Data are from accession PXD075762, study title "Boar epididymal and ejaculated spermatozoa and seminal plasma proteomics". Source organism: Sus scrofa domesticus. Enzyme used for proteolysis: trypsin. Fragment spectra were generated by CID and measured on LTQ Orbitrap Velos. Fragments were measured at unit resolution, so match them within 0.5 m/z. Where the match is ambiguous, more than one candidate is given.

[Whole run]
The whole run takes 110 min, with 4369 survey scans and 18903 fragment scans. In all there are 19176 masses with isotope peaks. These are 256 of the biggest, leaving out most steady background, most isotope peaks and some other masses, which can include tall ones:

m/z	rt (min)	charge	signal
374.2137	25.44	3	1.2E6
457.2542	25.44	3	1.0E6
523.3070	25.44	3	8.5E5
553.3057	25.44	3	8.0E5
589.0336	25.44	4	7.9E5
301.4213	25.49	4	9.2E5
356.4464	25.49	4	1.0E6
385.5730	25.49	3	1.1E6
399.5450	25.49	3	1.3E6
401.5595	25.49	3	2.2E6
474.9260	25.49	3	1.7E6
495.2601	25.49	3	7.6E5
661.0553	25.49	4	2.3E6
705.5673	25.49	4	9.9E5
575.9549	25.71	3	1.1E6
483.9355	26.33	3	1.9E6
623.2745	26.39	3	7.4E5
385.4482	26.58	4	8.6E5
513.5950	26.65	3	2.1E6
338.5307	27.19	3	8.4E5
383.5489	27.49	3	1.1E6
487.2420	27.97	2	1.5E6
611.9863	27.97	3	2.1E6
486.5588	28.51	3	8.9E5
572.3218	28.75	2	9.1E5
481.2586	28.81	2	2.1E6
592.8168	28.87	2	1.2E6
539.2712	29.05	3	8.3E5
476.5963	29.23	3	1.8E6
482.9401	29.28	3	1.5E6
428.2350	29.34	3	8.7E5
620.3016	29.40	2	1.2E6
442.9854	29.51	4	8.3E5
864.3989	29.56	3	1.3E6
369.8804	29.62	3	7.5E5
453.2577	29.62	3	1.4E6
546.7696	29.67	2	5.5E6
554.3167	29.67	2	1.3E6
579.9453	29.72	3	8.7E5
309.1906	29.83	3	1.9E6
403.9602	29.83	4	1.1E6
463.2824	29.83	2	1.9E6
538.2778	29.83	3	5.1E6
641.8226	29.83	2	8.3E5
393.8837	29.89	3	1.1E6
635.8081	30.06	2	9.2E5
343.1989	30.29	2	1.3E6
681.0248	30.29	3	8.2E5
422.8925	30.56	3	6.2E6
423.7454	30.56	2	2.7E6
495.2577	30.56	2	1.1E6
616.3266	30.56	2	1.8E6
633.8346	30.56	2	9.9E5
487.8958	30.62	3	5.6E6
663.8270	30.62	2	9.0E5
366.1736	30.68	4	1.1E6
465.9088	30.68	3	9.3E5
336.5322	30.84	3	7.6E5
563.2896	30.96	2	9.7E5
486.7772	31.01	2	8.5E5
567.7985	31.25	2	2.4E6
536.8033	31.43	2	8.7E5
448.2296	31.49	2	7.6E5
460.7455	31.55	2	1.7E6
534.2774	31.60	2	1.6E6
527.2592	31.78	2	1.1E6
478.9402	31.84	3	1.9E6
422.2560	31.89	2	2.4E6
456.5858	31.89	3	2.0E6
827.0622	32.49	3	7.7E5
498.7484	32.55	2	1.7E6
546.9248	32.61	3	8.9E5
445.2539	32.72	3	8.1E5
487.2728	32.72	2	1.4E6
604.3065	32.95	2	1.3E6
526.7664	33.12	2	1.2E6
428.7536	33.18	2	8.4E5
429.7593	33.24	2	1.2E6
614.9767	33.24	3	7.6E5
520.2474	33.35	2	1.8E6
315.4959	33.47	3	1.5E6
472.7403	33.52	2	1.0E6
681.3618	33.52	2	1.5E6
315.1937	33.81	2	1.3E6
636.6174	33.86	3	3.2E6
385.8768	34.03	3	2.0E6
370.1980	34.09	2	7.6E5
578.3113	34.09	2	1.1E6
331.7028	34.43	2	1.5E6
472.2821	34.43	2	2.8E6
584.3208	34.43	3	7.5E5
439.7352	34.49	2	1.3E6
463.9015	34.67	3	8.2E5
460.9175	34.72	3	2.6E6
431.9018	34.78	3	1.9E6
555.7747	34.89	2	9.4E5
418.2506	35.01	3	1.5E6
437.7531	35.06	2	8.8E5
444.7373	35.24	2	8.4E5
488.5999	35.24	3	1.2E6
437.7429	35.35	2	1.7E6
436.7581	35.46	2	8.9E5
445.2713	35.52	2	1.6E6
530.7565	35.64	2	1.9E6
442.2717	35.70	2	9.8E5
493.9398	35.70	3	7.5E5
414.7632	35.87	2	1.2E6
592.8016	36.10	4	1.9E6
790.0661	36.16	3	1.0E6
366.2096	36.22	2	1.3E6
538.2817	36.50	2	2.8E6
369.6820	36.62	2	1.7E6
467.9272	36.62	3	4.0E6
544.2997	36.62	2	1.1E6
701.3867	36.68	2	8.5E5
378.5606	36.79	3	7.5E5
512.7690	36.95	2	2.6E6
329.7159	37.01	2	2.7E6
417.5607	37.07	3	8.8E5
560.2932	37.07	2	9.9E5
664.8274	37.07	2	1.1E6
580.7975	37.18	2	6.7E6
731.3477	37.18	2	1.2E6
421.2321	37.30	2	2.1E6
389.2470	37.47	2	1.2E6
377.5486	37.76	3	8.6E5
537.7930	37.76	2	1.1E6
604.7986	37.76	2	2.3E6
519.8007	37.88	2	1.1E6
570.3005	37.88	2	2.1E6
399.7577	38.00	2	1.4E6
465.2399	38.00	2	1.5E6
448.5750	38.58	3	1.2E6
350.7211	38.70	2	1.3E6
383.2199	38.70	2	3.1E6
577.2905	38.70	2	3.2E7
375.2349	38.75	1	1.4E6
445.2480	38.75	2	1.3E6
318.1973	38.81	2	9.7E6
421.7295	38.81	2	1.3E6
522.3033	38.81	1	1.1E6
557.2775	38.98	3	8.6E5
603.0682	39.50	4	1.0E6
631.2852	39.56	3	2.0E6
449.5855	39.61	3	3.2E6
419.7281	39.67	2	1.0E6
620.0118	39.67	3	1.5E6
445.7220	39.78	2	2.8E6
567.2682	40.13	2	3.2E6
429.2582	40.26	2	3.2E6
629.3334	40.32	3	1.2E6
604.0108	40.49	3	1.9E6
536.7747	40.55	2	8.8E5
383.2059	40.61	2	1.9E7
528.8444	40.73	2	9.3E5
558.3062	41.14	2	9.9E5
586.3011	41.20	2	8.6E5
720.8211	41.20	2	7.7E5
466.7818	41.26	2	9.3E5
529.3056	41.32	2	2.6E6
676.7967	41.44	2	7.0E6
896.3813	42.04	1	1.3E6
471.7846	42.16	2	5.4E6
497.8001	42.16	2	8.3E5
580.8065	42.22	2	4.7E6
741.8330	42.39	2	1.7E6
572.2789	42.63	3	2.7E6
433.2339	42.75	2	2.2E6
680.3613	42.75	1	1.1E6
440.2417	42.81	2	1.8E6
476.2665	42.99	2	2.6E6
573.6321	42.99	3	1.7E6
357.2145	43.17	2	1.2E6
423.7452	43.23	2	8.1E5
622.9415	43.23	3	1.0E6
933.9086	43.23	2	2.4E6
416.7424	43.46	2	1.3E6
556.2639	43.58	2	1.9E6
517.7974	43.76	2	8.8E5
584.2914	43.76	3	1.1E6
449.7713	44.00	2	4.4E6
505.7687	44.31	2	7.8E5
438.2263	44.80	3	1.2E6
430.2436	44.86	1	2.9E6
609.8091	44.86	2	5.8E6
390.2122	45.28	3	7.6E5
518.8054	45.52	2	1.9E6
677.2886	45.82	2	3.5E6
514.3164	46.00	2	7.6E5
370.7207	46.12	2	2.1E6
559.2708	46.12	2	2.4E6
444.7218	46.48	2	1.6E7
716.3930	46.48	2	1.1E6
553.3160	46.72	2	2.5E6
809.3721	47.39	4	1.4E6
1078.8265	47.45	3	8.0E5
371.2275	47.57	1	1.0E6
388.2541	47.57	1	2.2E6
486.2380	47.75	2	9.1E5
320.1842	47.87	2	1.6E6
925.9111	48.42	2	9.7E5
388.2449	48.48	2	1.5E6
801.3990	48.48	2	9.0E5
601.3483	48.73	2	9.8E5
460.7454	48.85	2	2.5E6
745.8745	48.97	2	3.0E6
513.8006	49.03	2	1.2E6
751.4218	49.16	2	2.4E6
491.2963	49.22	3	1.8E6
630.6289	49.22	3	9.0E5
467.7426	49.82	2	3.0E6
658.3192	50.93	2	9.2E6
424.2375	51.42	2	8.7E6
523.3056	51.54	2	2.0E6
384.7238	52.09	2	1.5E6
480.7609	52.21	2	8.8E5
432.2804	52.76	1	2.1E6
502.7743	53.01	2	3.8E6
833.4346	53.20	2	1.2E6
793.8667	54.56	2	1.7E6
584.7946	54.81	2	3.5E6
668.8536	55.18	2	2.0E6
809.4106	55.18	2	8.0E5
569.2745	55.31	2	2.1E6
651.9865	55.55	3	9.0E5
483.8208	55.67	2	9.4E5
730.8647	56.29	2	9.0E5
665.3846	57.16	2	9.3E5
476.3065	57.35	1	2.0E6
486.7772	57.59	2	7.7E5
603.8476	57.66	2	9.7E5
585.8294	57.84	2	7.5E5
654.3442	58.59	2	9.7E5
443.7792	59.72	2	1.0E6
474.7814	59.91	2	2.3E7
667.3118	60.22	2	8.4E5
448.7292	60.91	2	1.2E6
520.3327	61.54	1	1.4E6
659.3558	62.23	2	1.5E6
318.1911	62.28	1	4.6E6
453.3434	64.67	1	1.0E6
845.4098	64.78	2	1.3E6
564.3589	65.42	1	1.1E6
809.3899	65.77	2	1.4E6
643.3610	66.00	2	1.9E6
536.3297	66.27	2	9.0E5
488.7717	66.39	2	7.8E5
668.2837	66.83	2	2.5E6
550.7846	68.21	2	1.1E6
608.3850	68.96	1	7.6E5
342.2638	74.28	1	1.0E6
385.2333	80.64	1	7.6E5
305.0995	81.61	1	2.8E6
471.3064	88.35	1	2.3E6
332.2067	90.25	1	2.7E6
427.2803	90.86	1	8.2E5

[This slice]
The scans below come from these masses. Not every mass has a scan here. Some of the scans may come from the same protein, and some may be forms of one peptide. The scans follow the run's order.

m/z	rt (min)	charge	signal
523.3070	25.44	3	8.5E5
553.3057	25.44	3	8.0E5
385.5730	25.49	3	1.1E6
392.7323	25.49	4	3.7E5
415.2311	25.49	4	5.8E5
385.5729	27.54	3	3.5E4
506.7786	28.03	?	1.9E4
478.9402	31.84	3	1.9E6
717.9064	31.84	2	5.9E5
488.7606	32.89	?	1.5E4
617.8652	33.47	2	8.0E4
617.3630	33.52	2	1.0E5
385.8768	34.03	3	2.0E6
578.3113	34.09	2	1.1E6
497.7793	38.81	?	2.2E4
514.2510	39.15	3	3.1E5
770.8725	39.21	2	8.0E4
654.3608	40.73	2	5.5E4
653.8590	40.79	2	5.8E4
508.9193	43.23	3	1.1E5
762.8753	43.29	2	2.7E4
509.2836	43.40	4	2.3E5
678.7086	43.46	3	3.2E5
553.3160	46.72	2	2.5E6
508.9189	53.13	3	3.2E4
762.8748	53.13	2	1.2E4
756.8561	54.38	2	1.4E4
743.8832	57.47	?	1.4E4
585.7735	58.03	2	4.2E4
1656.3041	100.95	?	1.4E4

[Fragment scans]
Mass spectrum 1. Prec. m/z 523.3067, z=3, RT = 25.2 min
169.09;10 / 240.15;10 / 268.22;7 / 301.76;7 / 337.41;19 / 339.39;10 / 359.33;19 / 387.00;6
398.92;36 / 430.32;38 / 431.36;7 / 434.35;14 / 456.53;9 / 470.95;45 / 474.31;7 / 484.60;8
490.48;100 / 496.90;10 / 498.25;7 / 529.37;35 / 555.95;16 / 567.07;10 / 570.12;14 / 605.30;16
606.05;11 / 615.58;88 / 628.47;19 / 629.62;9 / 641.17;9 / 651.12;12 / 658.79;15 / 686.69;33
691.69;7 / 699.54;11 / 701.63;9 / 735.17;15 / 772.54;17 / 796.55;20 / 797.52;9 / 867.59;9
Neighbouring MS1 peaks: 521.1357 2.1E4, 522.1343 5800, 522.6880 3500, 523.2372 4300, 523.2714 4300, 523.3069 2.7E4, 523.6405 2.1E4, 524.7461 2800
Proposed peptide: VPAAPHKAPAVVAPSR, secure
Fragment ions: 359.33: y3, 430.32: y4, 529.37: y5, 628.47: y6, 699.54: y7, 796.55: y8, 398.92: y8++, 867.59: y9, 498.25: y10++, 567.07: y11++, 615.58: y12++, 651.12: y13++, 686.69: y14++, 735.17: y15++, 490.48: y15+++, 268.22: b3, 339.39: b4, 701.63: b7, 772.54: b8, 387.00: b8++, 470.95: b10++, 570.12: b12++, 605.30: b13++, 434.35: y9++ or y13+++, 431.36: y4 M+1, 629.62: y6 M+1, 797.52: y8 M+1

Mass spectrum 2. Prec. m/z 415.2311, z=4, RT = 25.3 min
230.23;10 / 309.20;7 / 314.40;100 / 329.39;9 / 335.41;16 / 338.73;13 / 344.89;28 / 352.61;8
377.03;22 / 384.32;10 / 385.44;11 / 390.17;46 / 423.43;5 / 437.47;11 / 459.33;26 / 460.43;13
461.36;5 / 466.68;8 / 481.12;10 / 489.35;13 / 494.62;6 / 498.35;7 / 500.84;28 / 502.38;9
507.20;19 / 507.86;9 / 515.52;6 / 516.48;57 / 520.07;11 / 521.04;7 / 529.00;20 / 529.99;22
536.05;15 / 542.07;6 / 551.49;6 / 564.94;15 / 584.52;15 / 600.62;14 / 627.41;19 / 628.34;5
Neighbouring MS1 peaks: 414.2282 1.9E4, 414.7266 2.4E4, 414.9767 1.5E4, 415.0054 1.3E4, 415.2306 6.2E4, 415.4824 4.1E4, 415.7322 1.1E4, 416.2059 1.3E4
Proposed peptide: ASAAPHKAPTVPAPSQK, probable
Fragment ions: 459.33: y4, 627.41: y6, 314.40: y6++, 498.35: y10++, 230.23: b3, 516.48: b11++, 564.94: b12++, 600.62: b13++, 628.34: y6 M+1

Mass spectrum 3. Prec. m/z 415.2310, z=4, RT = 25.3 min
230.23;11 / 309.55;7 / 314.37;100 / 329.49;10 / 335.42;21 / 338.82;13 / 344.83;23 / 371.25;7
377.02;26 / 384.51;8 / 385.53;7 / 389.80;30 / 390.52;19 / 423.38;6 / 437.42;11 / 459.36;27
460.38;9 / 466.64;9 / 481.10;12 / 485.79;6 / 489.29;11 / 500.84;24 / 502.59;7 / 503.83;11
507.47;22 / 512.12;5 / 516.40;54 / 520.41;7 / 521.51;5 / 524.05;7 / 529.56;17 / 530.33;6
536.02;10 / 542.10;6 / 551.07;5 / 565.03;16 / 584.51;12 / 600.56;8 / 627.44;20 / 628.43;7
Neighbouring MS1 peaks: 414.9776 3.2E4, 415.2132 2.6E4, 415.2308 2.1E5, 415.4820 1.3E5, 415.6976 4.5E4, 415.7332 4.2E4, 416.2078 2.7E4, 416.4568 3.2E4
The same precursor as scan 2 and at about the same time. Recurring here: scan 2's b3, b11++, b12++, b13++, y4, y6 and y6++.
Proposed peptide: ASAAPHKAPTVPAPSQK, probable
Fragment ions: 459.36: y4, 627.44: y6, 314.37: y6++, 230.23: b3, 516.40: b11++, 565.03: b12++, 600.56: b13++, 460.38: y4 M+1, 628.43: y6 M+1

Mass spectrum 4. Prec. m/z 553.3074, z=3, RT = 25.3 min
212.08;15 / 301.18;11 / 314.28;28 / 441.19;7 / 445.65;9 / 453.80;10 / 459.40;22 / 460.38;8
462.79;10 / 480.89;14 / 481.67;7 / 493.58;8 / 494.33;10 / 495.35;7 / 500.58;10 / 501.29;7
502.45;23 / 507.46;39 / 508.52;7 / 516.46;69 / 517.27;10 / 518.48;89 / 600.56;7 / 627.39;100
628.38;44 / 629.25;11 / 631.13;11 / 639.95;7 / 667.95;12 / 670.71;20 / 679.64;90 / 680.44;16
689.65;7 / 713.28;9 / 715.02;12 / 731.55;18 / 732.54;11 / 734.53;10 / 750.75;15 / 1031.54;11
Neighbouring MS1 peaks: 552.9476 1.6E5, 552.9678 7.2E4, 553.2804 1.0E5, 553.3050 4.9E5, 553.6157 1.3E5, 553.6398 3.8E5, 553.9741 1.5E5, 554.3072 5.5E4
Same neutral mass as scan 2, in a different charge state and at about the same time. Recurring here: scan 2's b11++, b13++, y4, y6 and y6++.
Proposed peptide: ASAAPHKAPTVPAPSQK, probable
Fragment ions: 459.40: y4, 627.39: y6, 314.28: y6++, 462.79: y9++, 631.13: y12++, 679.64: y13++, 715.02: y14++, 750.75: y15++, 301.18: b4, 734.53: b8, 1031.54: b11, 516.46: b11++, 600.56: b13++, 441.19: y4-H2O, 212.08: b3-H2O, 507.46: b11-H2O++, 639.95: b14-H2O++, 460.38: y4 M+1, 628.38: y6 M+1

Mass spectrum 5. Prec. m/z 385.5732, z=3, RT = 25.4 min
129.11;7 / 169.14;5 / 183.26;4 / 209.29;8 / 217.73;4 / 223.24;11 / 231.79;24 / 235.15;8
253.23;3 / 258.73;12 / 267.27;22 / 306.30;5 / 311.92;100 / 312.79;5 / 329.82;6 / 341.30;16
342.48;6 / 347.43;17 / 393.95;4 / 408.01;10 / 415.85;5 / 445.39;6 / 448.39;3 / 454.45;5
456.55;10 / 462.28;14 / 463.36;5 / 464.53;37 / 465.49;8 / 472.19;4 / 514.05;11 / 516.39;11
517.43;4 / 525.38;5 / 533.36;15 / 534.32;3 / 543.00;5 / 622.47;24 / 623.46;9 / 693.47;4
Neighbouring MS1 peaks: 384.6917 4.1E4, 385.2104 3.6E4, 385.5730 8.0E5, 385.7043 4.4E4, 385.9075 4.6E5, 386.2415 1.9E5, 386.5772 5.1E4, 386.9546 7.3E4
Proposed peptide: KVPHAPAIPPK, secure
Fragment ions: 341.30: y3, 454.45: y4, 525.38: y5, 622.47: y6, 311.92: y6++, 693.47: y7, 347.43: y7++, 415.85: y8++, 464.53: y9++, 514.05: y10++, 462.28: b4, 231.79: b4++, 533.36: b5, 267.27: b5++, 408.01: b8++, 456.55: b9++, 445.39: b4-NH3, 516.39: b5-NH3, 463.36: b4 M+1, 517.43: b5-NH3 M+1, 534.32: b5 M+1, 623.46: y6 M+1

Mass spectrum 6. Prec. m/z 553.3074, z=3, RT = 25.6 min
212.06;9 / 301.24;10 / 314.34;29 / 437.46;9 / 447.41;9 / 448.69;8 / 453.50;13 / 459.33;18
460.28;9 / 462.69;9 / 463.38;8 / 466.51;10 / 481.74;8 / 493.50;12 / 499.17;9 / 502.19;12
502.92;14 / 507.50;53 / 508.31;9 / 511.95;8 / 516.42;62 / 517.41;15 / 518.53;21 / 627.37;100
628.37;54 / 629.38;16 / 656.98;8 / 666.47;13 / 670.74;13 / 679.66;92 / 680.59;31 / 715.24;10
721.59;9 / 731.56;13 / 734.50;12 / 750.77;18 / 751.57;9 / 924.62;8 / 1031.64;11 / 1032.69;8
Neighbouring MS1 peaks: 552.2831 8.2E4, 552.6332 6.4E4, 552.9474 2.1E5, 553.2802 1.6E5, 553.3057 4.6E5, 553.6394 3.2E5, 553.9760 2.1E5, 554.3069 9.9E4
Same precursor as scan 4 and at about the same time. The peaks in common include scan 4's b11, b11++, y4, y6, y6++, y13++, y14++ and y15++.
Proposed peptide: ASAAPHKAPTVPAPSQK, probable
Fragment ions: 459.33: y4, 627.37: y6, 314.34: y6++, 924.62: y9, 679.66: y13++, 453.50: y13+++, 715.24: y14++, 750.77: y15++, 301.24: b4, 734.50: b8, 1031.64: b11, 516.42: b11++, 507.50: b11-H2O++, 628.37: y6 M+1, 1032.69: b11 M+1

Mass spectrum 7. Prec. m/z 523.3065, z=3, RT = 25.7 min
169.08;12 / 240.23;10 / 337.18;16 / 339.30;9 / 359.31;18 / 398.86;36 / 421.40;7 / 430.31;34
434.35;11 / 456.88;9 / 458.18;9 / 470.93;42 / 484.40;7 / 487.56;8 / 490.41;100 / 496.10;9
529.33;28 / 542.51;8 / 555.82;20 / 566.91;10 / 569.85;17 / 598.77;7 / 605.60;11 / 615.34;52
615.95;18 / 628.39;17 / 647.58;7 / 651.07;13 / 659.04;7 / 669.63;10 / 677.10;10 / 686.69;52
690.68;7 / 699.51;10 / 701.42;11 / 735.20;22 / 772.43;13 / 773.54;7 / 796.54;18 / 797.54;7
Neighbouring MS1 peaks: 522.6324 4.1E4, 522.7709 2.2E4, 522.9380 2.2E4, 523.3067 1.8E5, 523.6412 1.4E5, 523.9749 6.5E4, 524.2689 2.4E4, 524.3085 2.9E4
The same precursor as scan 1. The peaks in common include scan 1's y8, y8++, y11++, y12++, y13++, y14++, y15++ and y15+++.
Proposed peptide: VPAAPHKAPAVVAPSR, secure
Fragment ions: 359.31: y3, 430.31: y4, 529.33: y5, 628.39: y6, 699.51: y7, 796.54: y8, 398.86: y8++, 566.91: y11++, 615.34: y12++, 651.07: y13++, 686.69: y14++, 458.18: y14+++, 735.20: y15++, 490.41: y15+++, 339.30: b4, 701.42: b7, 772.43: b8, 470.93: b10++, 569.85: b12++, 605.60: b13++, 169.08: a2, 240.23: a3, 434.35: y9++ or y13+++, 773.54: b8 M+1, 797.54: y8 M+1

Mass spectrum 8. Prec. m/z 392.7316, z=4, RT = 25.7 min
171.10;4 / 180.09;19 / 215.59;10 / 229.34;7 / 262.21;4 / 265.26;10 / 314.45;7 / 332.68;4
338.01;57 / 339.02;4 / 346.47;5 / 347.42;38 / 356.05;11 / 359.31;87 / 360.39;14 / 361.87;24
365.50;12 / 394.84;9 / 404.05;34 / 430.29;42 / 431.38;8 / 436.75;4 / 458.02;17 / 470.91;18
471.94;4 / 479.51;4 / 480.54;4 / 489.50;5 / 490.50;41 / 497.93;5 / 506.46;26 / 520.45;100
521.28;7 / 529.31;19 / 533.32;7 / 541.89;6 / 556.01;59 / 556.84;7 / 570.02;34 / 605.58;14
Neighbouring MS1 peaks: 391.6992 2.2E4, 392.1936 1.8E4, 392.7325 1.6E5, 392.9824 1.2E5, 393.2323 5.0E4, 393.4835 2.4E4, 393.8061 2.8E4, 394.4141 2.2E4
Same neutral mass as scan 7, at another charge and at about the same time. Shared peaks include scan 7's b10++, b12++, b13++, y3, y4, y5, y14+++ and y15+++.
Proposed peptide: VPAAPHKAPAVVAPSR, secure
Fragment ions: 262.21: y2, 359.31: y3, 430.29: y4, 215.59: y4++, 529.31: y5, 265.26: y5++, 458.02: y14+++, 490.50: y15+++, 470.91: b10++, 520.45: b11++, 347.42: b11+++, 570.02: b12++, 605.58: b13++, 404.05: b13+++, 180.09: y3++ or b2-NH3, 360.39: y3 M+1, 431.38: y4 M+1

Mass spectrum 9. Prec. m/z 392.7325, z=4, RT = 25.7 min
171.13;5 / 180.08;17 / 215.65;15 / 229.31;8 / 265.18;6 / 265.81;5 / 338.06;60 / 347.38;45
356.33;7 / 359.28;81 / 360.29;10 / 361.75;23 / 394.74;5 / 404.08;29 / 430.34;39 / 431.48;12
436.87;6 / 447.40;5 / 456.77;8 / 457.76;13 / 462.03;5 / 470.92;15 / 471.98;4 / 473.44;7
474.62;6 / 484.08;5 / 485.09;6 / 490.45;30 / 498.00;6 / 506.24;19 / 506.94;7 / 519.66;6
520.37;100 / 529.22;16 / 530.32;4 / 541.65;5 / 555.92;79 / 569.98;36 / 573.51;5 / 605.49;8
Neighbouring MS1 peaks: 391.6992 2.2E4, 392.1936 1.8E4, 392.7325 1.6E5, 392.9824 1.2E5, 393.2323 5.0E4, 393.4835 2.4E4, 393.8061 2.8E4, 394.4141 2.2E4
Same neutral mass as scan 1, at another charge. Shared peaks include scan 1's b10++, b12++, b13++, y3, y4 and y5.
Proposed peptide: VPAAPHKAPAVVAPSR, probable
Fragment ions: 359.28: y3, 430.34: y4, 215.65: y4++, 529.22: y5, 573.51: b6, 470.92: b10++, 520.37: b11++, 347.38: b11+++, 569.98: b12++, 605.49: b13++, 404.08: b13+++, 180.08: y3++ or b2-NH3, 360.29: y3 M+1, 431.48: y4 M+1, 530.32: y5 M+1

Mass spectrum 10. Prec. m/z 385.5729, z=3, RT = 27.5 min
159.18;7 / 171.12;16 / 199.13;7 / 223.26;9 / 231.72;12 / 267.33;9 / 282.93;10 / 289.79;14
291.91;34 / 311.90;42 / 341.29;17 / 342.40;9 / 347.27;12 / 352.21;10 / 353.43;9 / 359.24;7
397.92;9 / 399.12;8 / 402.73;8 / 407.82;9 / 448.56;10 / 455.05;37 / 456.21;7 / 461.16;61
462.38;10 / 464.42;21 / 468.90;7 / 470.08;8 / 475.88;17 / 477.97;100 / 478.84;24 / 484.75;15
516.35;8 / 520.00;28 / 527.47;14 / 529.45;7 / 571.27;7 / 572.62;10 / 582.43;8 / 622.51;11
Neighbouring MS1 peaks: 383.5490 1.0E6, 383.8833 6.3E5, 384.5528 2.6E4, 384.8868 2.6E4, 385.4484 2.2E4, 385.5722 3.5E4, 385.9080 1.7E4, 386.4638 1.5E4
Same precursor as scan 5, but 2 min later. Shared peaks include scan 5's b4++, b5++, b8++, y3, y6, y6++, y7++ and y9++.
Proposed peptide: KVPHAPAIPPK, secure
Fragment ions: 341.29: y3, 622.51: y6, 311.90: y6++, 347.27: y7++, 464.42: y9++, 231.72: b4++, 267.33: b5++, 407.82: b8++

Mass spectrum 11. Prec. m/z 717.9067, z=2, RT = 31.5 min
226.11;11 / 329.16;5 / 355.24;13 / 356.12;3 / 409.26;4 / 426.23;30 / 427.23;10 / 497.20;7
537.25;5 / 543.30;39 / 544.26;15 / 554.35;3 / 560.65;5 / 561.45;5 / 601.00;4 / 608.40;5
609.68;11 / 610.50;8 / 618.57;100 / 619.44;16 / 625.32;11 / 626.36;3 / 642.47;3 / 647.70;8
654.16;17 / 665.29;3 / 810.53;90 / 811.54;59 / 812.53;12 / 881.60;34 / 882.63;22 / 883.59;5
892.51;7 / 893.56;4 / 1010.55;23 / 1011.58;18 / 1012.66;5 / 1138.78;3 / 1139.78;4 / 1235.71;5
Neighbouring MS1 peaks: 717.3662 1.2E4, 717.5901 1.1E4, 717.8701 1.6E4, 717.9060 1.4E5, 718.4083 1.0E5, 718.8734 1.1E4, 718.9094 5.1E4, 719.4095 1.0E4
Proposed peptide: KAPQEAPAVPALSR, secure
Fragment ions: 543.30: y5, 642.47: y6, 810.53: y8, 881.60: y9, 1010.55: y10, 1138.78: y11, 1235.71: y12, 618.57: y12++, 654.16: y13++, 554.35: b5, 625.32: b6, 892.51: b9, 537.25: b5-NH3, 608.40: b6-NH3, 544.26: y5 M+1, 626.36: b6 M+1, 811.54: y8 M+1, 882.63: y9 M+1, 893.56: b9 M+1, 1011.58: y10 M+1

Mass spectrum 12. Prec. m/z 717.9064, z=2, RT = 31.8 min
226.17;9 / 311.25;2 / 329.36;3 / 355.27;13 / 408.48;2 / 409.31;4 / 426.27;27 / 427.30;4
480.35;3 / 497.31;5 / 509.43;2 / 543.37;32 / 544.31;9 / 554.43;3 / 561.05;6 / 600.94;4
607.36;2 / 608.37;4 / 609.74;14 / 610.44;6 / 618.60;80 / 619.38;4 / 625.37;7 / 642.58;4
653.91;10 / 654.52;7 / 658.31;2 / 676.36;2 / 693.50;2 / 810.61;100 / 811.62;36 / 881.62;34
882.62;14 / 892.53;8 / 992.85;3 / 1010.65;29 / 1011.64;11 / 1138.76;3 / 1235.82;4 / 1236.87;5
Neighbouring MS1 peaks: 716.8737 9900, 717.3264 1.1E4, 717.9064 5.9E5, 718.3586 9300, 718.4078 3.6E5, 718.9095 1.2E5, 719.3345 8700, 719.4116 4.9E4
The same precursor as scan 11 and at about the same time. Recurring here: that scan's y6, y8, y9, y10, y11, y12, y12++ and y13++.
Proposed peptide: KAPQEAPAVPALSR, secure
Fragment ions: 543.37: y5, 642.58: y6, 810.61: y8, 881.62: y9, 1010.65: y10, 1138.76: y11, 1235.82: y12, 618.60: y12++, 653.91: y13++, 554.43: b5, 625.37: b6, 892.53: b9, 607.36: b6-H2O, 608.37: b6-NH3, 544.31: y5 M+1, 811.62: y8 M+1, 882.62: y9 M+1, 1011.64: y10 M+1

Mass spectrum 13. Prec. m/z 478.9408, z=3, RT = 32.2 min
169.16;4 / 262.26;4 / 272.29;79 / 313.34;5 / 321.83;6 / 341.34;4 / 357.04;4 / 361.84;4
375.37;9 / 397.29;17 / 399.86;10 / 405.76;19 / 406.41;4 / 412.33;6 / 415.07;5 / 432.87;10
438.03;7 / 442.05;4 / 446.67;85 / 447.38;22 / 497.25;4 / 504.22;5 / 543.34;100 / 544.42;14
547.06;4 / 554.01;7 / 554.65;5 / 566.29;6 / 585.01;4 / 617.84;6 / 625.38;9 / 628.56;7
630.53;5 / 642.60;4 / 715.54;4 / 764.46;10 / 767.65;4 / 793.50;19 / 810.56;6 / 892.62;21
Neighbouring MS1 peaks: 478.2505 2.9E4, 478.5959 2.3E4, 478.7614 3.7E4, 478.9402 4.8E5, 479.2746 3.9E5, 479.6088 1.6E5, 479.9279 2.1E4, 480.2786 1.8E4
The same neutral mass as scan 11, at another charge. The peaks in common include scan 11's b6, b9, y5, y6 and y8.
Proposed peptide: KAPQEAPAVPALSR, secure
Fragment ions: 262.26: y2, 375.37: y3, 543.34: y5, 272.29: y5++, 642.60: y6, 321.83: y6++, 810.56: y8, 405.76: y8++, 625.38: b6, 361.84: b7++, 793.50: b8, 892.62: b9, 446.67: b9++, 544.42: y5 M+1

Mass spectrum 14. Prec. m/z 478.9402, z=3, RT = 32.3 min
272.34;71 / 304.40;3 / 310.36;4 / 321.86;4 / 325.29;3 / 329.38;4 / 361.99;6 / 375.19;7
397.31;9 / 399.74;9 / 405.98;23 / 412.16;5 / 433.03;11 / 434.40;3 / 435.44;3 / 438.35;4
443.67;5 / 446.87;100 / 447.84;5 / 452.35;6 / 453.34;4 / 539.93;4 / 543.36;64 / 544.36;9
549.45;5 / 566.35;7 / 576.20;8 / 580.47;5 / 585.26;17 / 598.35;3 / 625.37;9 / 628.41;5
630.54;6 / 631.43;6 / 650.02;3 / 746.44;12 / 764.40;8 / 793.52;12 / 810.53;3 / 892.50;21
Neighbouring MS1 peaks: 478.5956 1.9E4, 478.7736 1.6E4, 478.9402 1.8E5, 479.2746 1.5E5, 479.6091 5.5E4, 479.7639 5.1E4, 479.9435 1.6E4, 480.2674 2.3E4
The same neutral mass as scan 11, in a different charge state. Shared peaks include that scan's b6, b9, y5 and y8.
Proposed peptide: KAPQEAPAVPALSR, probable
Fragment ions: 375.19: y3, 543.36: y5, 272.34: y5++, 321.86: y6++, 810.53: y8, 405.98: y8++, 625.37: b6, 892.50: b9, 446.87: b9++, 793.52: b8 or y8-NH3, 544.36: y5 M+1

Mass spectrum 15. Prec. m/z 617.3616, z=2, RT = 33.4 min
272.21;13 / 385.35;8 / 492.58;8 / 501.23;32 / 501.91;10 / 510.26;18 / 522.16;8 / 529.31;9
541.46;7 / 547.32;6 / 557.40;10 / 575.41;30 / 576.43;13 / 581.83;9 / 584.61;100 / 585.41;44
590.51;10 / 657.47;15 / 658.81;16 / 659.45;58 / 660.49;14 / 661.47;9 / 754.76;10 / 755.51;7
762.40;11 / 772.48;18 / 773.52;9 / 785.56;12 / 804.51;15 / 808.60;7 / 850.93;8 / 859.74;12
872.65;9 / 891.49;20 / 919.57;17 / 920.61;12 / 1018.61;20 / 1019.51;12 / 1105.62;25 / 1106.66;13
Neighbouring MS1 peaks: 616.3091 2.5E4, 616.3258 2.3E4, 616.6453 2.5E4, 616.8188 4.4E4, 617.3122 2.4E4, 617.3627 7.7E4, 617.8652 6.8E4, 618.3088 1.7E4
Proposed peptide: KSVFLPTVSQK, secure
Fragment ions: 659.45: y6, 772.48: y7, 919.57: y8, 1018.61: y9, 1105.62: y10, 575.41: b5, 773.52: b7, 872.65: b8, 557.40: b5-H2O, 547.32: a5, 576.43: b5 M+1, 660.49: y6 M+1, 920.61: y8 M+1, 1019.51: y9 M+1, 1106.66: y10 M+1

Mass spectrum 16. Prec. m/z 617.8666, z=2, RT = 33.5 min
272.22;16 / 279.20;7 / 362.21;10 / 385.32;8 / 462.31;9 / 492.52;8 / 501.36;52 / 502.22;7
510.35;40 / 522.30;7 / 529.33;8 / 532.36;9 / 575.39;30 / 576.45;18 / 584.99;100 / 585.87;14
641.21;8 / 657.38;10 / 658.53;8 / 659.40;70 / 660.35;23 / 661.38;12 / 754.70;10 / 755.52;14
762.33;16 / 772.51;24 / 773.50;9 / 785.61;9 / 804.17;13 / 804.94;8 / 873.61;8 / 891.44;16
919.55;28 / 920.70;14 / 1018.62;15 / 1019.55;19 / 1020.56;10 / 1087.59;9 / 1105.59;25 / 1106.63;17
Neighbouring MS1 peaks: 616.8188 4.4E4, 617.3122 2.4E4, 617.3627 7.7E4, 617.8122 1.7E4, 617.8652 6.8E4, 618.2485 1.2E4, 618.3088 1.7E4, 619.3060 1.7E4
Proposed peptide: KSVFLPTVSQK selected as M+1, secure
Fragment ions: 362.21: y3, 659.40: y6, 772.51: y7, 919.55: y8, 1018.62: y9, 1105.59: y10, 462.31: b4, 575.39: b5, 773.50: b7, 1087.59: b10, 279.20: b5-H2O++, 755.52: b7-H2O, 660.35: y6 M+1, 920.70: y8 M+1, 1106.63: y10 M+1

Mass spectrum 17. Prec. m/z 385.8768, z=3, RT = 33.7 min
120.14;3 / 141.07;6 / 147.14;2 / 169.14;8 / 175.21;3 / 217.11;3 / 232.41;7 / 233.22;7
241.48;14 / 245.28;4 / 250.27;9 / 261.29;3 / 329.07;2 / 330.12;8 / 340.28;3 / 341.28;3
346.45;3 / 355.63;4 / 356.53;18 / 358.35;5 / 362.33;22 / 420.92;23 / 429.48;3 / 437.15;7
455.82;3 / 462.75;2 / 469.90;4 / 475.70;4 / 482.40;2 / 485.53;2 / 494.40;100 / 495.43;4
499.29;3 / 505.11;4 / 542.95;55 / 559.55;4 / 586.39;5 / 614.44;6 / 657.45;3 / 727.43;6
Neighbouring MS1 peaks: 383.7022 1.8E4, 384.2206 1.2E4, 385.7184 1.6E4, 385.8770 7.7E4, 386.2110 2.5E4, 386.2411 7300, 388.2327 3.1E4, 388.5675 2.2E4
Proposed peptide: APFILDQSHK, secure
Fragment ions: 147.14: y1, 499.29: y4, 250.27: y4++, 614.44: y5, 727.43: y6, 420.92: y7++, 494.40: y8++, 330.12: y8+++, 542.95: y9++, 362.33: y9+++, 169.14: b2, 429.48: b4, 657.45: b6, 141.07: a2, 120.14: immonium F

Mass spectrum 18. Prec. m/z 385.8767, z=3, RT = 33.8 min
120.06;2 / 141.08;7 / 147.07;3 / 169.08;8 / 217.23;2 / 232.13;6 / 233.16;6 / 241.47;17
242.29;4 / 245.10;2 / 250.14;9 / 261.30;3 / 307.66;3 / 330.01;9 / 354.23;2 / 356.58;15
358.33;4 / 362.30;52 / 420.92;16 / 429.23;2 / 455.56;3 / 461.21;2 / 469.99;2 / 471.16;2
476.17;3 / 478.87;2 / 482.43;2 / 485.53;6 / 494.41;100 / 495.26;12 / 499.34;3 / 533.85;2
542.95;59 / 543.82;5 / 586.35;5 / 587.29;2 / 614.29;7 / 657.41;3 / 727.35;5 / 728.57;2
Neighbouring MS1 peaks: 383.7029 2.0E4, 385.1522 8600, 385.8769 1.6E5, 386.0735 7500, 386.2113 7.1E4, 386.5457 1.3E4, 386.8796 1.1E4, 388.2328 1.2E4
The same precursor as scan 17 and at about the same time. Recurring here: that scan's y4++, y5, y6, y7++, y8++, y8+++, y9++ and y9+++.
Proposed peptide: APFILDQSHK, secure
Fragment ions: 147.07: y1, 499.34: y4, 250.14: y4++, 614.29: y5, 307.66: y5++, 727.35: y6, 420.92: y7++, 494.41: y8++, 330.01: y8+++, 542.95: y9++, 362.30: y9+++, 169.08: b2, 429.23: b4, 657.41: b6, 141.08: a2, 356.58: y9-H2O+++ or y9-NH3+++, 120.06: immonium F

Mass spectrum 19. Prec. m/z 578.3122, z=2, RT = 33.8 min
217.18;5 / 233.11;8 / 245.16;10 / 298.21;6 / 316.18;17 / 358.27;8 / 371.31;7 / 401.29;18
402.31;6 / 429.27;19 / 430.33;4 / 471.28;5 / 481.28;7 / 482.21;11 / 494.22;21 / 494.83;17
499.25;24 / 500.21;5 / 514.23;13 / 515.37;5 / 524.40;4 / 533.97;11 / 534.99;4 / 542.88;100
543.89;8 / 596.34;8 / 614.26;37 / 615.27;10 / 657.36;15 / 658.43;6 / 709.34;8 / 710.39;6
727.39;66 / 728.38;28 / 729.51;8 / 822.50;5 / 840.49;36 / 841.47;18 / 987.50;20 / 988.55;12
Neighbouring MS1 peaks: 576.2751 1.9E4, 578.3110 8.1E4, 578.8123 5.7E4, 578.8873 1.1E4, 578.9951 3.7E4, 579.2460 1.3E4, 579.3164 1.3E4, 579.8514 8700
The same neutral mass as scan 17, at another charge and at about the same time. Shared peaks include that scan's b4, b6, y4, y5, y6, y8++ and y9++.
Proposed peptide: APFILDQSHK, secure
Fragment ions: 371.31: y3, 499.25: y4, 614.26: y5, 727.39: y6, 840.49: y7, 987.50: y8, 494.22: y8++, 542.88: y9++, 316.18: b3, 429.27: b4, 657.36: b6, 481.28: y4-H2O, 482.21: y4-NH3, 596.34: y5-H2O, 709.34: y6-H2O, 822.50: y7-H2O, 533.97: y9-H2O++, 298.21: b3-H2O, 524.40: b5-H2O, 401.29: a4, 430.33: b4 M+1, 500.21: y4 M+1, 615.27: y5 M+1, 658.43: b6 M+1, 728.38: y6 M+1, 841.47: y7 M+1, 988.55: y8 M+1

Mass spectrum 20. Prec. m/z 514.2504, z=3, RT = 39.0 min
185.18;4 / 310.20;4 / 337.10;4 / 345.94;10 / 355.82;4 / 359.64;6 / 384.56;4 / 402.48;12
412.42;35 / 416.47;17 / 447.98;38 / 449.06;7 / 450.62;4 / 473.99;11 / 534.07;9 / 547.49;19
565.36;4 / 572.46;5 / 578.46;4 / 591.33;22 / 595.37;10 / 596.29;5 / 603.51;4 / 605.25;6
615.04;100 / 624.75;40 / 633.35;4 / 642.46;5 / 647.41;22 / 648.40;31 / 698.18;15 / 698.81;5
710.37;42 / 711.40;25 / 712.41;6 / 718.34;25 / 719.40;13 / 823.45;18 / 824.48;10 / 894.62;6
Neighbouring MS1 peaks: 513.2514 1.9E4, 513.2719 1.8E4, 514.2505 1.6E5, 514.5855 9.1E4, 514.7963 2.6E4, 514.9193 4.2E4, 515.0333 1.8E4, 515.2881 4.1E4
Proposed peptide: M[+15.9949]KEEIALDM[+15.9949]PGFK, secure
Fragment ions: 595.37: y5, 710.37: y6, 355.82: y6++, 823.45: y7, 412.42: y7++, 894.62: y8, 447.98: y8++, 633.35: y11++, 534.07: b4, 647.41: b5, 718.34: b6, 359.64: b6++, 416.47: b7++, 473.99: b8++, 547.49: b9++, 624.75: b11++, 698.18: b12++, 596.29: y5 M+1, 711.40: y6 M+1, 719.40: b6 M+1, 824.48: y7 M+1

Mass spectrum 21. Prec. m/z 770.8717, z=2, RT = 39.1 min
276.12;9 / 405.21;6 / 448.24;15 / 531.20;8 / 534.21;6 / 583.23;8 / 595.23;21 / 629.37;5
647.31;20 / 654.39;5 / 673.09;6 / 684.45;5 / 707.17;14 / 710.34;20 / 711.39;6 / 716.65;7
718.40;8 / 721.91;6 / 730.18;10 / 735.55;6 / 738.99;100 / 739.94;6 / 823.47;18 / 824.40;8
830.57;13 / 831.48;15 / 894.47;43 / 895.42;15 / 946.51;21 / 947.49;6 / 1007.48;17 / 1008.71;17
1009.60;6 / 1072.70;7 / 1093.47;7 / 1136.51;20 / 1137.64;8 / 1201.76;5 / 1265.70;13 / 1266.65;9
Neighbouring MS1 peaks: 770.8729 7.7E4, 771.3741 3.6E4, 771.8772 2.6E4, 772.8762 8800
Same neutral mass as scan 20, at another charge and at about the same time. Recurring here: scan 20's b4, b5, b6, y5, y6, y7 and y8.
Proposed peptide: M[+15.9949]KEEIALDM[+15.9949]PGFK, secure
Fragment ions: 448.24: y4, 595.23: y5, 710.34: y6, 823.47: y7, 894.47: y8, 1007.48: y9, 1136.51: y10, 1265.70: y11, 276.12: b2, 405.21: b3, 534.21: b4, 647.31: b5, 718.40: b6, 831.48: b7, 946.51: b8, 1093.47: b9, 629.37: b5-H2O, 711.39: y6 M+1, 824.40: y7 M+1, 895.42: y8 M+1, 947.49: b8 M+1, 1137.64: y10 M+1, 1266.65: y11 M+1

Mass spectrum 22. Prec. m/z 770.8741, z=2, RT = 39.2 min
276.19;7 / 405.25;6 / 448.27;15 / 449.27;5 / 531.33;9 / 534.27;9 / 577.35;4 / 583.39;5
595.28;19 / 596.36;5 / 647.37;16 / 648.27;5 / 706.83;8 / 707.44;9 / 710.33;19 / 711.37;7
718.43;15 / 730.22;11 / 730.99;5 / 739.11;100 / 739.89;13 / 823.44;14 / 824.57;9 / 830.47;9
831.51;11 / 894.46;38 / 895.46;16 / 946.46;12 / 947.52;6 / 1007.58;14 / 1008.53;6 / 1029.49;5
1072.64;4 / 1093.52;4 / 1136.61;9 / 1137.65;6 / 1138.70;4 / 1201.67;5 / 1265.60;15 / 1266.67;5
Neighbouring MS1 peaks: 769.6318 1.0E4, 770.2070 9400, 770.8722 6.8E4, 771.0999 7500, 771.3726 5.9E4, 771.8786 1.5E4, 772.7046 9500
Same neutral mass as scan 20, at another charge and at about the same time. Recurring here: scan 20's b4, b5, b6, y5, y6, y7 and y8.
Proposed peptide: M[+15.9949]KEEIALDM[+15.9949]PGFK, secure
Fragment ions: 448.27: y4, 595.28: y5, 710.33: y6, 823.44: y7, 894.46: y8, 1007.58: y9, 1136.61: y10, 1265.60: y11, 405.25: b3, 534.27: b4, 647.37: b5, 718.43: b6, 831.51: b7, 946.46: b8, 1093.52: b9, 577.35: y5-H2O, 449.27: y4 M+1, 596.36: y5 M+1, 648.27: b5 M+1, 711.37: y6 M+1, 824.57: y7 M+1, 895.46: y8 M+1, 947.52: b8 M+1, 1008.53: y9 M+1, 1137.65: y10 M+1, 1266.67: y11 M+1

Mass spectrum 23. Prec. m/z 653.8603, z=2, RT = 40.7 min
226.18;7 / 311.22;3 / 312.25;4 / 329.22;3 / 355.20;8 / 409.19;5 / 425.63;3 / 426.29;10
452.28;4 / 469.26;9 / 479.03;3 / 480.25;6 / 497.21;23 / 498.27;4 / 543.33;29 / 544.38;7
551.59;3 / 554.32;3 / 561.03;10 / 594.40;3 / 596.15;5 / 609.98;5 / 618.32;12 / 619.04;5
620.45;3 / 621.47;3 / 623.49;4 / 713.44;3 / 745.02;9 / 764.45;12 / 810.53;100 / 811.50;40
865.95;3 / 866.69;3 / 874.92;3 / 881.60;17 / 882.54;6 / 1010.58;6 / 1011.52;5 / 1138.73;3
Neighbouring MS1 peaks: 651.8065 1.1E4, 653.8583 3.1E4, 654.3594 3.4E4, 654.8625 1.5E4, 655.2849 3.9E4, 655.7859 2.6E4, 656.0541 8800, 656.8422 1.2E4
Relative to scan 12, the neutral mass is about 128.09 Da lighter. The peaks in common include scan 12's y5, y8, y9, y10, y11 and y12++. Shifted by that mass: scan 12's b5 to 426.29 (b4 here), b6 to 497.21 (b5 here), b9 to 764.45 (b8 here).
Proposed peptide: APQEAPAVPALSR, secure
Fragment ions: 543.33: y5, 713.44: y7, 810.53: y8, 881.60: y9, 1010.58: y10, 1138.73: y11, 618.32: y12++, 426.29: b4, 497.21: b5, 594.40: b6, 764.45: b8, 561.03: y11-H2O++, 409.19: b4-NH3, 480.25: b5-NH3, 469.26: a5, 498.27: b5 M+1, 544.38: y5 M+1, 811.50: y8 M+1, 882.54: y9 M+1, 1011.52: y10 M+1

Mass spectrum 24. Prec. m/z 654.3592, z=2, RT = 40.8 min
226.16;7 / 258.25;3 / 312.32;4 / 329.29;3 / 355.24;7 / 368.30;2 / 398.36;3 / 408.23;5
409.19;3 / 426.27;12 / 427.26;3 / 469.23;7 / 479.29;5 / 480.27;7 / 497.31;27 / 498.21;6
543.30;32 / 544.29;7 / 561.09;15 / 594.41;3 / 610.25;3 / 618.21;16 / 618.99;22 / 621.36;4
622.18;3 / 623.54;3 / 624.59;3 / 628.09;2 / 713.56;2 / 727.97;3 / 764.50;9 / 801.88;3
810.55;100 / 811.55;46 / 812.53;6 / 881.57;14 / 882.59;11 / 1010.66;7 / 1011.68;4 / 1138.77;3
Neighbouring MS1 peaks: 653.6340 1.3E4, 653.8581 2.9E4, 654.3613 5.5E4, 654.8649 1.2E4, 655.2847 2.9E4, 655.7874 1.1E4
Proposed peptide: APQEAPAVPALSR selected as M+1, secure
Fragment ions: 543.30: y5, 713.56: y7, 810.55: y8, 881.57: y9, 1010.66: y10, 1138.77: y11, 618.21: y12++, 426.27: b4, 497.31: b5, 594.41: b6, 764.50: b8, 561.09: y11-H2O++, 408.23: b4-H2O, 479.29: b5-H2O, 480.27: b5-NH3, 398.36: a4, 469.23: a5, 427.26: b4 M+1, 498.21: b5 M+1, 544.29: y5 M+1, 811.55: y8 M+1, 1011.68: y10 M+1

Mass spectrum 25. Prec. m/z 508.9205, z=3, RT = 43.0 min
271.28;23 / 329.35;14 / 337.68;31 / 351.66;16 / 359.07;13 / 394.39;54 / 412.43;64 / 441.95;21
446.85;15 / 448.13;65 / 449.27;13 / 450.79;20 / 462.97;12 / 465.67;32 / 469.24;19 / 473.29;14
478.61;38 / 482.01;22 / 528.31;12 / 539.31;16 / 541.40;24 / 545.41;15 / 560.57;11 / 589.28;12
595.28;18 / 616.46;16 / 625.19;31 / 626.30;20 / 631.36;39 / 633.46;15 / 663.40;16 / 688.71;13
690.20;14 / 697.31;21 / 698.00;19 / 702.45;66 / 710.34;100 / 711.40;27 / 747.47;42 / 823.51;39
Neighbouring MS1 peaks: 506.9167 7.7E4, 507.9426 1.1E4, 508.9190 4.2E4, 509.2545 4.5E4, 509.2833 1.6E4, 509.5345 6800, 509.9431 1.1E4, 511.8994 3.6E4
Against scan 21, the neutral mass is about 15.99 Da lighter. The peaks in common include that scan's y5, y6 and y7. Shifted by that mass: that scan's b5 to 631.36, b6 to 702.45.
Proposed peptide: MKEEIALDM[+15.9949]PGFK, secure
Fragment ions: 595.28: y5, 710.34: y6, 823.51: y7, 412.43: y7++, 633.46: y11++, 697.31: y12++, 631.36: b5, 702.45: b6, 351.66: b6++, 539.31: b9++, 616.46: b11++, 690.20: b12++, 448.13: y4 or y8++, 465.67: b8++ or y12+++, 711.40: y6 M+1

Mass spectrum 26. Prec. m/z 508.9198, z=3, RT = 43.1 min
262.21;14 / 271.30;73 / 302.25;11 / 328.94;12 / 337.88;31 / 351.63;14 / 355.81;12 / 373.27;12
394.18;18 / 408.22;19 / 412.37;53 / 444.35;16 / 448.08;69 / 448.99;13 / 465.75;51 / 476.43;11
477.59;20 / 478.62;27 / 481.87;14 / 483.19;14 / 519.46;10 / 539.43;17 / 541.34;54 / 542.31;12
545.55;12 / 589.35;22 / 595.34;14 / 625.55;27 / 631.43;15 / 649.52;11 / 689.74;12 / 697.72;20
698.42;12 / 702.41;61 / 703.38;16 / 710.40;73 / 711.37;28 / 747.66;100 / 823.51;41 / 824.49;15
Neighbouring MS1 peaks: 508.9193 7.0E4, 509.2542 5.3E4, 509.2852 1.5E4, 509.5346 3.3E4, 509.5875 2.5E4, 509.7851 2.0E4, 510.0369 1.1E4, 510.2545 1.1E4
The same precursor as scan 25 and at about the same time. Shared peaks include scan 25's b5, b6, b9++, y5, y6, y7, y7++ and y12++.
Proposed peptide: MKEEIALDM[+15.9949]PGFK, secure
Fragment ions: 595.34: y5, 710.40: y6, 355.81: y6++, 823.51: y7, 412.37: y7++, 448.08: y8++, 697.72: y12++, 631.43: b5, 702.41: b6, 408.22: b7++, 465.75: b8++, 539.43: b9++, 703.38: b6 M+1, 711.37: y6 M+1, 824.49: y7 M+1

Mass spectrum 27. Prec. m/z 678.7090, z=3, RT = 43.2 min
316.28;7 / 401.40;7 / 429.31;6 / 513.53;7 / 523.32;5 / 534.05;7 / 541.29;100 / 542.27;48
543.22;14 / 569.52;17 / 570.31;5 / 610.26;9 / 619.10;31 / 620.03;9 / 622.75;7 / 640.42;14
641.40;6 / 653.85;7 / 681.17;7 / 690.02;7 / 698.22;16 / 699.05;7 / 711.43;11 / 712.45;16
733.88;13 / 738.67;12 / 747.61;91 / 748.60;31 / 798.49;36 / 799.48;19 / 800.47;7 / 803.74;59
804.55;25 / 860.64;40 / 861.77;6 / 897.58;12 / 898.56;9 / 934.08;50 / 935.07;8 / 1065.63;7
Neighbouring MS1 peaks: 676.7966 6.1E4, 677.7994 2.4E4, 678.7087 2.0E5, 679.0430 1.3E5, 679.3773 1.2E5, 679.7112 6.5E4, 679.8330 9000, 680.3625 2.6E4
Proposed peptide: APFILDQSHKVSAVPATPR, secure
Fragment ions: 541.29: y5, 640.42: y6, 711.43: y7, 798.49: y8, 897.58: y9, 513.53: y10++, 803.74: y15++, 622.75: y17+++, 316.28: b3, 429.31: b4, 569.52: b10++, 619.10: b11++, 698.22: b13++, 747.61: b14++, 523.32: y5-H2O, 610.26: b11-H2O++ or b11-NH3++, 738.67: b14-H2O++ or y14-NH3++, 641.40: y6 M+1, 799.48: y8 M+1

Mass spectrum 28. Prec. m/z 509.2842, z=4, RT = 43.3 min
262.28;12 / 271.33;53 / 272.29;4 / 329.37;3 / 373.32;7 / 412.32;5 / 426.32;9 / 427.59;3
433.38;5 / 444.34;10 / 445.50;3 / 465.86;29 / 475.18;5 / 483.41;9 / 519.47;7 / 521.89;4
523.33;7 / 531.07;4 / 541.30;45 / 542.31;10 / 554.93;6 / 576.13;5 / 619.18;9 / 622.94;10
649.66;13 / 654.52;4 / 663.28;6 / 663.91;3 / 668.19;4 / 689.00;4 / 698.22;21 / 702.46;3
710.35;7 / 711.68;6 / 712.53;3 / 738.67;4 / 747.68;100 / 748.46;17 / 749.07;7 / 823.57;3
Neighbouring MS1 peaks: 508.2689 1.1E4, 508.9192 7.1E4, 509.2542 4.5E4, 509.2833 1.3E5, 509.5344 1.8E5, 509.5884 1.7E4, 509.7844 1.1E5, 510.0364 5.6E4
Same neutral mass as scan 27, at another charge and at about the same time. Shared peaks include scan 27's b11++, b13++, b14++, y5, y7 and y17+++.
Proposed peptide: APFILDQSHKVSAVPATPR, secure
Fragment ions: 373.32: y3, 444.34: y4, 541.30: y5, 271.33: y5++, 711.68: y7, 622.94: y17+++, 619.18: b11++, 698.22: b13++, 465.86: b13+++, 747.68: b14++, 426.32: y4-H2O, 523.33: y5-H2O, 445.50: y4 M+1, 712.53: y7 M+1

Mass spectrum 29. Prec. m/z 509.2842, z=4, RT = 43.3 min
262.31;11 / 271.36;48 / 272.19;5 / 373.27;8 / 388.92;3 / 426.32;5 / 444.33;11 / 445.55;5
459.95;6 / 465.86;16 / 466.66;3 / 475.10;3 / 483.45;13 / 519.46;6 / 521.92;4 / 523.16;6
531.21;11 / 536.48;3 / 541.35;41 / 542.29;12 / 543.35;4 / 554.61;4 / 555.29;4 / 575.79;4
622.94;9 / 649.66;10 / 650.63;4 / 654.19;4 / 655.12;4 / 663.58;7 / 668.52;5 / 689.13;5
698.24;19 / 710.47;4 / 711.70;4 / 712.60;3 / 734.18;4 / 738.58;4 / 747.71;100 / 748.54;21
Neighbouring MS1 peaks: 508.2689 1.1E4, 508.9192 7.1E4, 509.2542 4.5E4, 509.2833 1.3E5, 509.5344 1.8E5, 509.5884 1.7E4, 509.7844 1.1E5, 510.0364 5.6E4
The same precursor as scan 28 and at about the same time. The peaks in common include that scan's b13++, b13+++, b14++, y3, y4, y5, y5++ and y17+++.
Proposed peptide: APFILDQSHKVSAVPATPR, secure
Fragment ions: 373.27: y3, 444.33: y4, 541.35: y5, 271.36: y5++, 622.94: y17+++, 698.24: b13++, 465.86: b13+++, 747.71: b14++, 531.21: b15+++, 426.32: y4-H2O

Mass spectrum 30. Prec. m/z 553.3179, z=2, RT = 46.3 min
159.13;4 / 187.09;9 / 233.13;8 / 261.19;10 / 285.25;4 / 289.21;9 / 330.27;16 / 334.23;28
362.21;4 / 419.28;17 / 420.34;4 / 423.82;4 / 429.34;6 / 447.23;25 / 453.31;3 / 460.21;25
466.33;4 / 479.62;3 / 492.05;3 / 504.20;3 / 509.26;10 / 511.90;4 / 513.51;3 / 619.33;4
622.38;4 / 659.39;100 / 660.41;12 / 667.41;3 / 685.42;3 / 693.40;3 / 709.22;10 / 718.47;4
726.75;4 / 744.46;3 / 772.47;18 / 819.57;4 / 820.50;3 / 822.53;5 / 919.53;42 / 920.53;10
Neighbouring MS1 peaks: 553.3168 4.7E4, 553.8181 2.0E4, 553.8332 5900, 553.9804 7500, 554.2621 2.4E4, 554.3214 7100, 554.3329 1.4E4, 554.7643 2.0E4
Against scan 15, this peptide measures about 128.09 Da lighter. Recurring here: scan 15's y6, y7 and y8. Moved by the same mass: that scan's b5 to 447.23 (b4 here), b8 to 744.46 (b7 here).
Proposed peptide: SVFLPTVSQK, probable
Fragment ions: 362.21: y3, 659.39: y6, 330.27: y6++, 772.47: y7, 919.53: y8, 460.21: y8++, 187.09: b2, 334.23: b3, 447.23: b4, 744.46: b7, 429.34: b4-H2O, 159.13: a2, 419.28: a4, 660.41: y6 M+1, 920.53: y8 M+1

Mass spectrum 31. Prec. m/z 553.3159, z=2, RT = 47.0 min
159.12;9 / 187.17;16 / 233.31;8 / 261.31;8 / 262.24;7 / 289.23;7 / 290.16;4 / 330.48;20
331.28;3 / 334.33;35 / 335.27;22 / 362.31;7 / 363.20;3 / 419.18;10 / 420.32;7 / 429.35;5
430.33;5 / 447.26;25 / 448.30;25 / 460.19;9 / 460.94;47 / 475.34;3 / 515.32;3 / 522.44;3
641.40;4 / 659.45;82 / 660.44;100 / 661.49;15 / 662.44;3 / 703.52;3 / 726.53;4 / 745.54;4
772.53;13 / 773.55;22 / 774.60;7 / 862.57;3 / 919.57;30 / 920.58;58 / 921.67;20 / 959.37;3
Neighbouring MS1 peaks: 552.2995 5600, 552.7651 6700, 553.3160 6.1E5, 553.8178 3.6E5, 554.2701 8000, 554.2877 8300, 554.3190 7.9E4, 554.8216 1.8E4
The same precursor as scan 30. Shared peaks include that scan's b3, b4, y3, y6, y6++, y7, y8 and y8++.
Proposed peptide: SVFLPTVSQK, secure
Fragment ions: 362.31: y3, 659.45: y6, 330.48: y6++, 772.53: y7, 919.57: y8, 460.19: y8++, 187.17: b2, 334.33: b3, 447.26: b4, 641.40: y6-H2O, 429.35: b4-H2O, 430.33: b4-NH3, 726.53: b7-H2O, 159.12: a2, 419.18: a4

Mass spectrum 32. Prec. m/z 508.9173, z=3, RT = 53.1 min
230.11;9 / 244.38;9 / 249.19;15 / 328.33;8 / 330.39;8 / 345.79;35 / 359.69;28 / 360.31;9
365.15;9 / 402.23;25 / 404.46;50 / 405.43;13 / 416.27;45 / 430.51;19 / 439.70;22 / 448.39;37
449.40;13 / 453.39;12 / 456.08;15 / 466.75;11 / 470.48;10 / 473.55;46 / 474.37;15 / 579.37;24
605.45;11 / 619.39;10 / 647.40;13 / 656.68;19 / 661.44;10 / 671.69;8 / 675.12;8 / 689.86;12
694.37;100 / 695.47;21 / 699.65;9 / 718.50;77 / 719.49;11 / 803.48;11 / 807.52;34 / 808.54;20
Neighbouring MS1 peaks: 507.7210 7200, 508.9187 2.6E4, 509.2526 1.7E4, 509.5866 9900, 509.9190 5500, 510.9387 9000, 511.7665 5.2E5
Relative to scan 21, the neutral mass is about 16.00 Da lighter. Shared peaks include that scan's b5, b6 and y4. Moved by the same mass: that scan's y5 to 579.37, y6 to 694.37, y7 to 807.52.
Proposed peptide: M[+15.9949]KEEIALDMPGFK, secure
Fragment ions: 448.39: y4, 579.37: y5, 694.37: y6, 807.52: y7, 404.46: y7++, 439.70: y8++, 647.40: b5, 718.50: b6, 359.69: b6++, 416.27: b7++, 473.55: b8++, 619.39: a5, 689.86: b12++ or y12++, 449.40: y4 M+1, 695.47: y6 M+1, 719.49: b6 M+1, 808.54: y7 M+1

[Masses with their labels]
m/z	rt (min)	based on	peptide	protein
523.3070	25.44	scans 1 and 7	VPAAPHKAPAVVAPSR	Golgi associated RAB2 interactor family member 5B (A0A4X1UEF3)
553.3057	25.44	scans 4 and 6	ASAAPHKAPTVPAPSQK	Golgi associated RAB2 interactor family member 5B (A0A4X1UEF3)
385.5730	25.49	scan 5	KVPHAPAIPPK	Golgi associated RAB2 interactor family member 5B (A0A4X1UEF3)
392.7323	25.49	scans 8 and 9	VPAAPHKAPAVVAPSR	Golgi associated RAB2 interactor family member 5B (A0A4X1UEF3)
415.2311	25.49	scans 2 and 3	ASAAPHKAPTVPAPSQK	Golgi associated RAB2 interactor family member 5B (A0A4X1UEF3)
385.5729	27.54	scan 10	KVPHAPAIPPK	Golgi associated RAB2 interactor family member 5B (A0A4X1UEF3)
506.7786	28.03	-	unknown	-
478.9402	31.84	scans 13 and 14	KAPQEAPAVPALSR	Golgi associated RAB2 interactor family member 5B (A0A4X1UEF3)
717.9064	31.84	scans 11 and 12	KAPQEAPAVPALSR	Golgi associated RAB2 interactor family member 5B (A0A4X1UEF3)
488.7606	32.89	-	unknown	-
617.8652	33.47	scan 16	KSVFLPTVSQK selected as M+1	Golgi associated RAB2 interactor family member 5B (A0A4X1UEF3)
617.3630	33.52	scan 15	KSVFLPTVSQK	Golgi associated RAB2 interactor family member 5B (A0A4X1UEF3)
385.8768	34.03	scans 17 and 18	APFILDQSHK	Golgi associated RAB2 interactor family member 5B (A0A4X1UEF3)
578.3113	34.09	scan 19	APFILDQSHK	Golgi associated RAB2 interactor family member 5B (A0A4X1UEF3)
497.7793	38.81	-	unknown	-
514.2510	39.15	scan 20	M[+15.9949]KEEIALDM[+15.9949]PGFK	Golgi associated RAB2 interactor family member 5B (A0A4X1UEF3)
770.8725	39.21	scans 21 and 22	M[+15.9949]KEEIALDM[+15.9949]PGFK	Golgi associated RAB2 interactor family member 5B (A0A4X1UEF3)
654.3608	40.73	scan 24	APQEAPAVPALSR selected as M+1	Golgi associated RAB2 interactor family member 5B (A0A4X1UEF3)
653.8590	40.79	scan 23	APQEAPAVPALSR	Golgi associated RAB2 interactor family member 5B (A0A4X1UEF3)
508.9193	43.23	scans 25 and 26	MKEEIALDM[+15.9949]PGFK	Golgi associated RAB2 interactor family member 5B (A0A4X1UEF3)
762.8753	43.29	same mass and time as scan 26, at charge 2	MKEEIALDM[+15.9949]PGFK	Golgi associated RAB2 interactor family member 5B (A0A4X1UEF3)
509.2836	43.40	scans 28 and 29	APFILDQSHKVSAVPATPR	Golgi associated RAB2 interactor family member 5B (A0A4X1UEF3)
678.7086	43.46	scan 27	APFILDQSHKVSAVPATPR	Golgi associated RAB2 interactor family member 5B (A0A4X1UEF3)
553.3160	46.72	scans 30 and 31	SVFLPTVSQK	Golgi associated RAB2 interactor family member 5B (A0A4X1UEF3)
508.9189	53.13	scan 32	M[+15.9949]KEEIALDMPGFK	Golgi associated RAB2 interactor family member 5B (A0A4X1UEF3)
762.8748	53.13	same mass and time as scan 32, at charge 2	M[+15.9949]KEEIALDMPGFK	Golgi associated RAB2 interactor family member 5B (A0A4X1UEF3)
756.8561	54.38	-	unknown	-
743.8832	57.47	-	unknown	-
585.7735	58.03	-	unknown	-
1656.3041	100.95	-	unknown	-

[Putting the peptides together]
- Scans 1, 2, 3, 4, 5, 6, 7, 8, 9, 10, 11, 12, 13, 14, 15, 16, 17, 18, 19, 20, 21, 22, 23, 24, 25, 26, 27, 28, 29, 30, 31 and 32: 10 peptides of Golgi associated RAB2 interactor family member 5B (A0A4X1UEF3). These scans cover residues 411-443, 448-464, 468-483, 499-509, 519-529 and 631-643 of its 892 residues.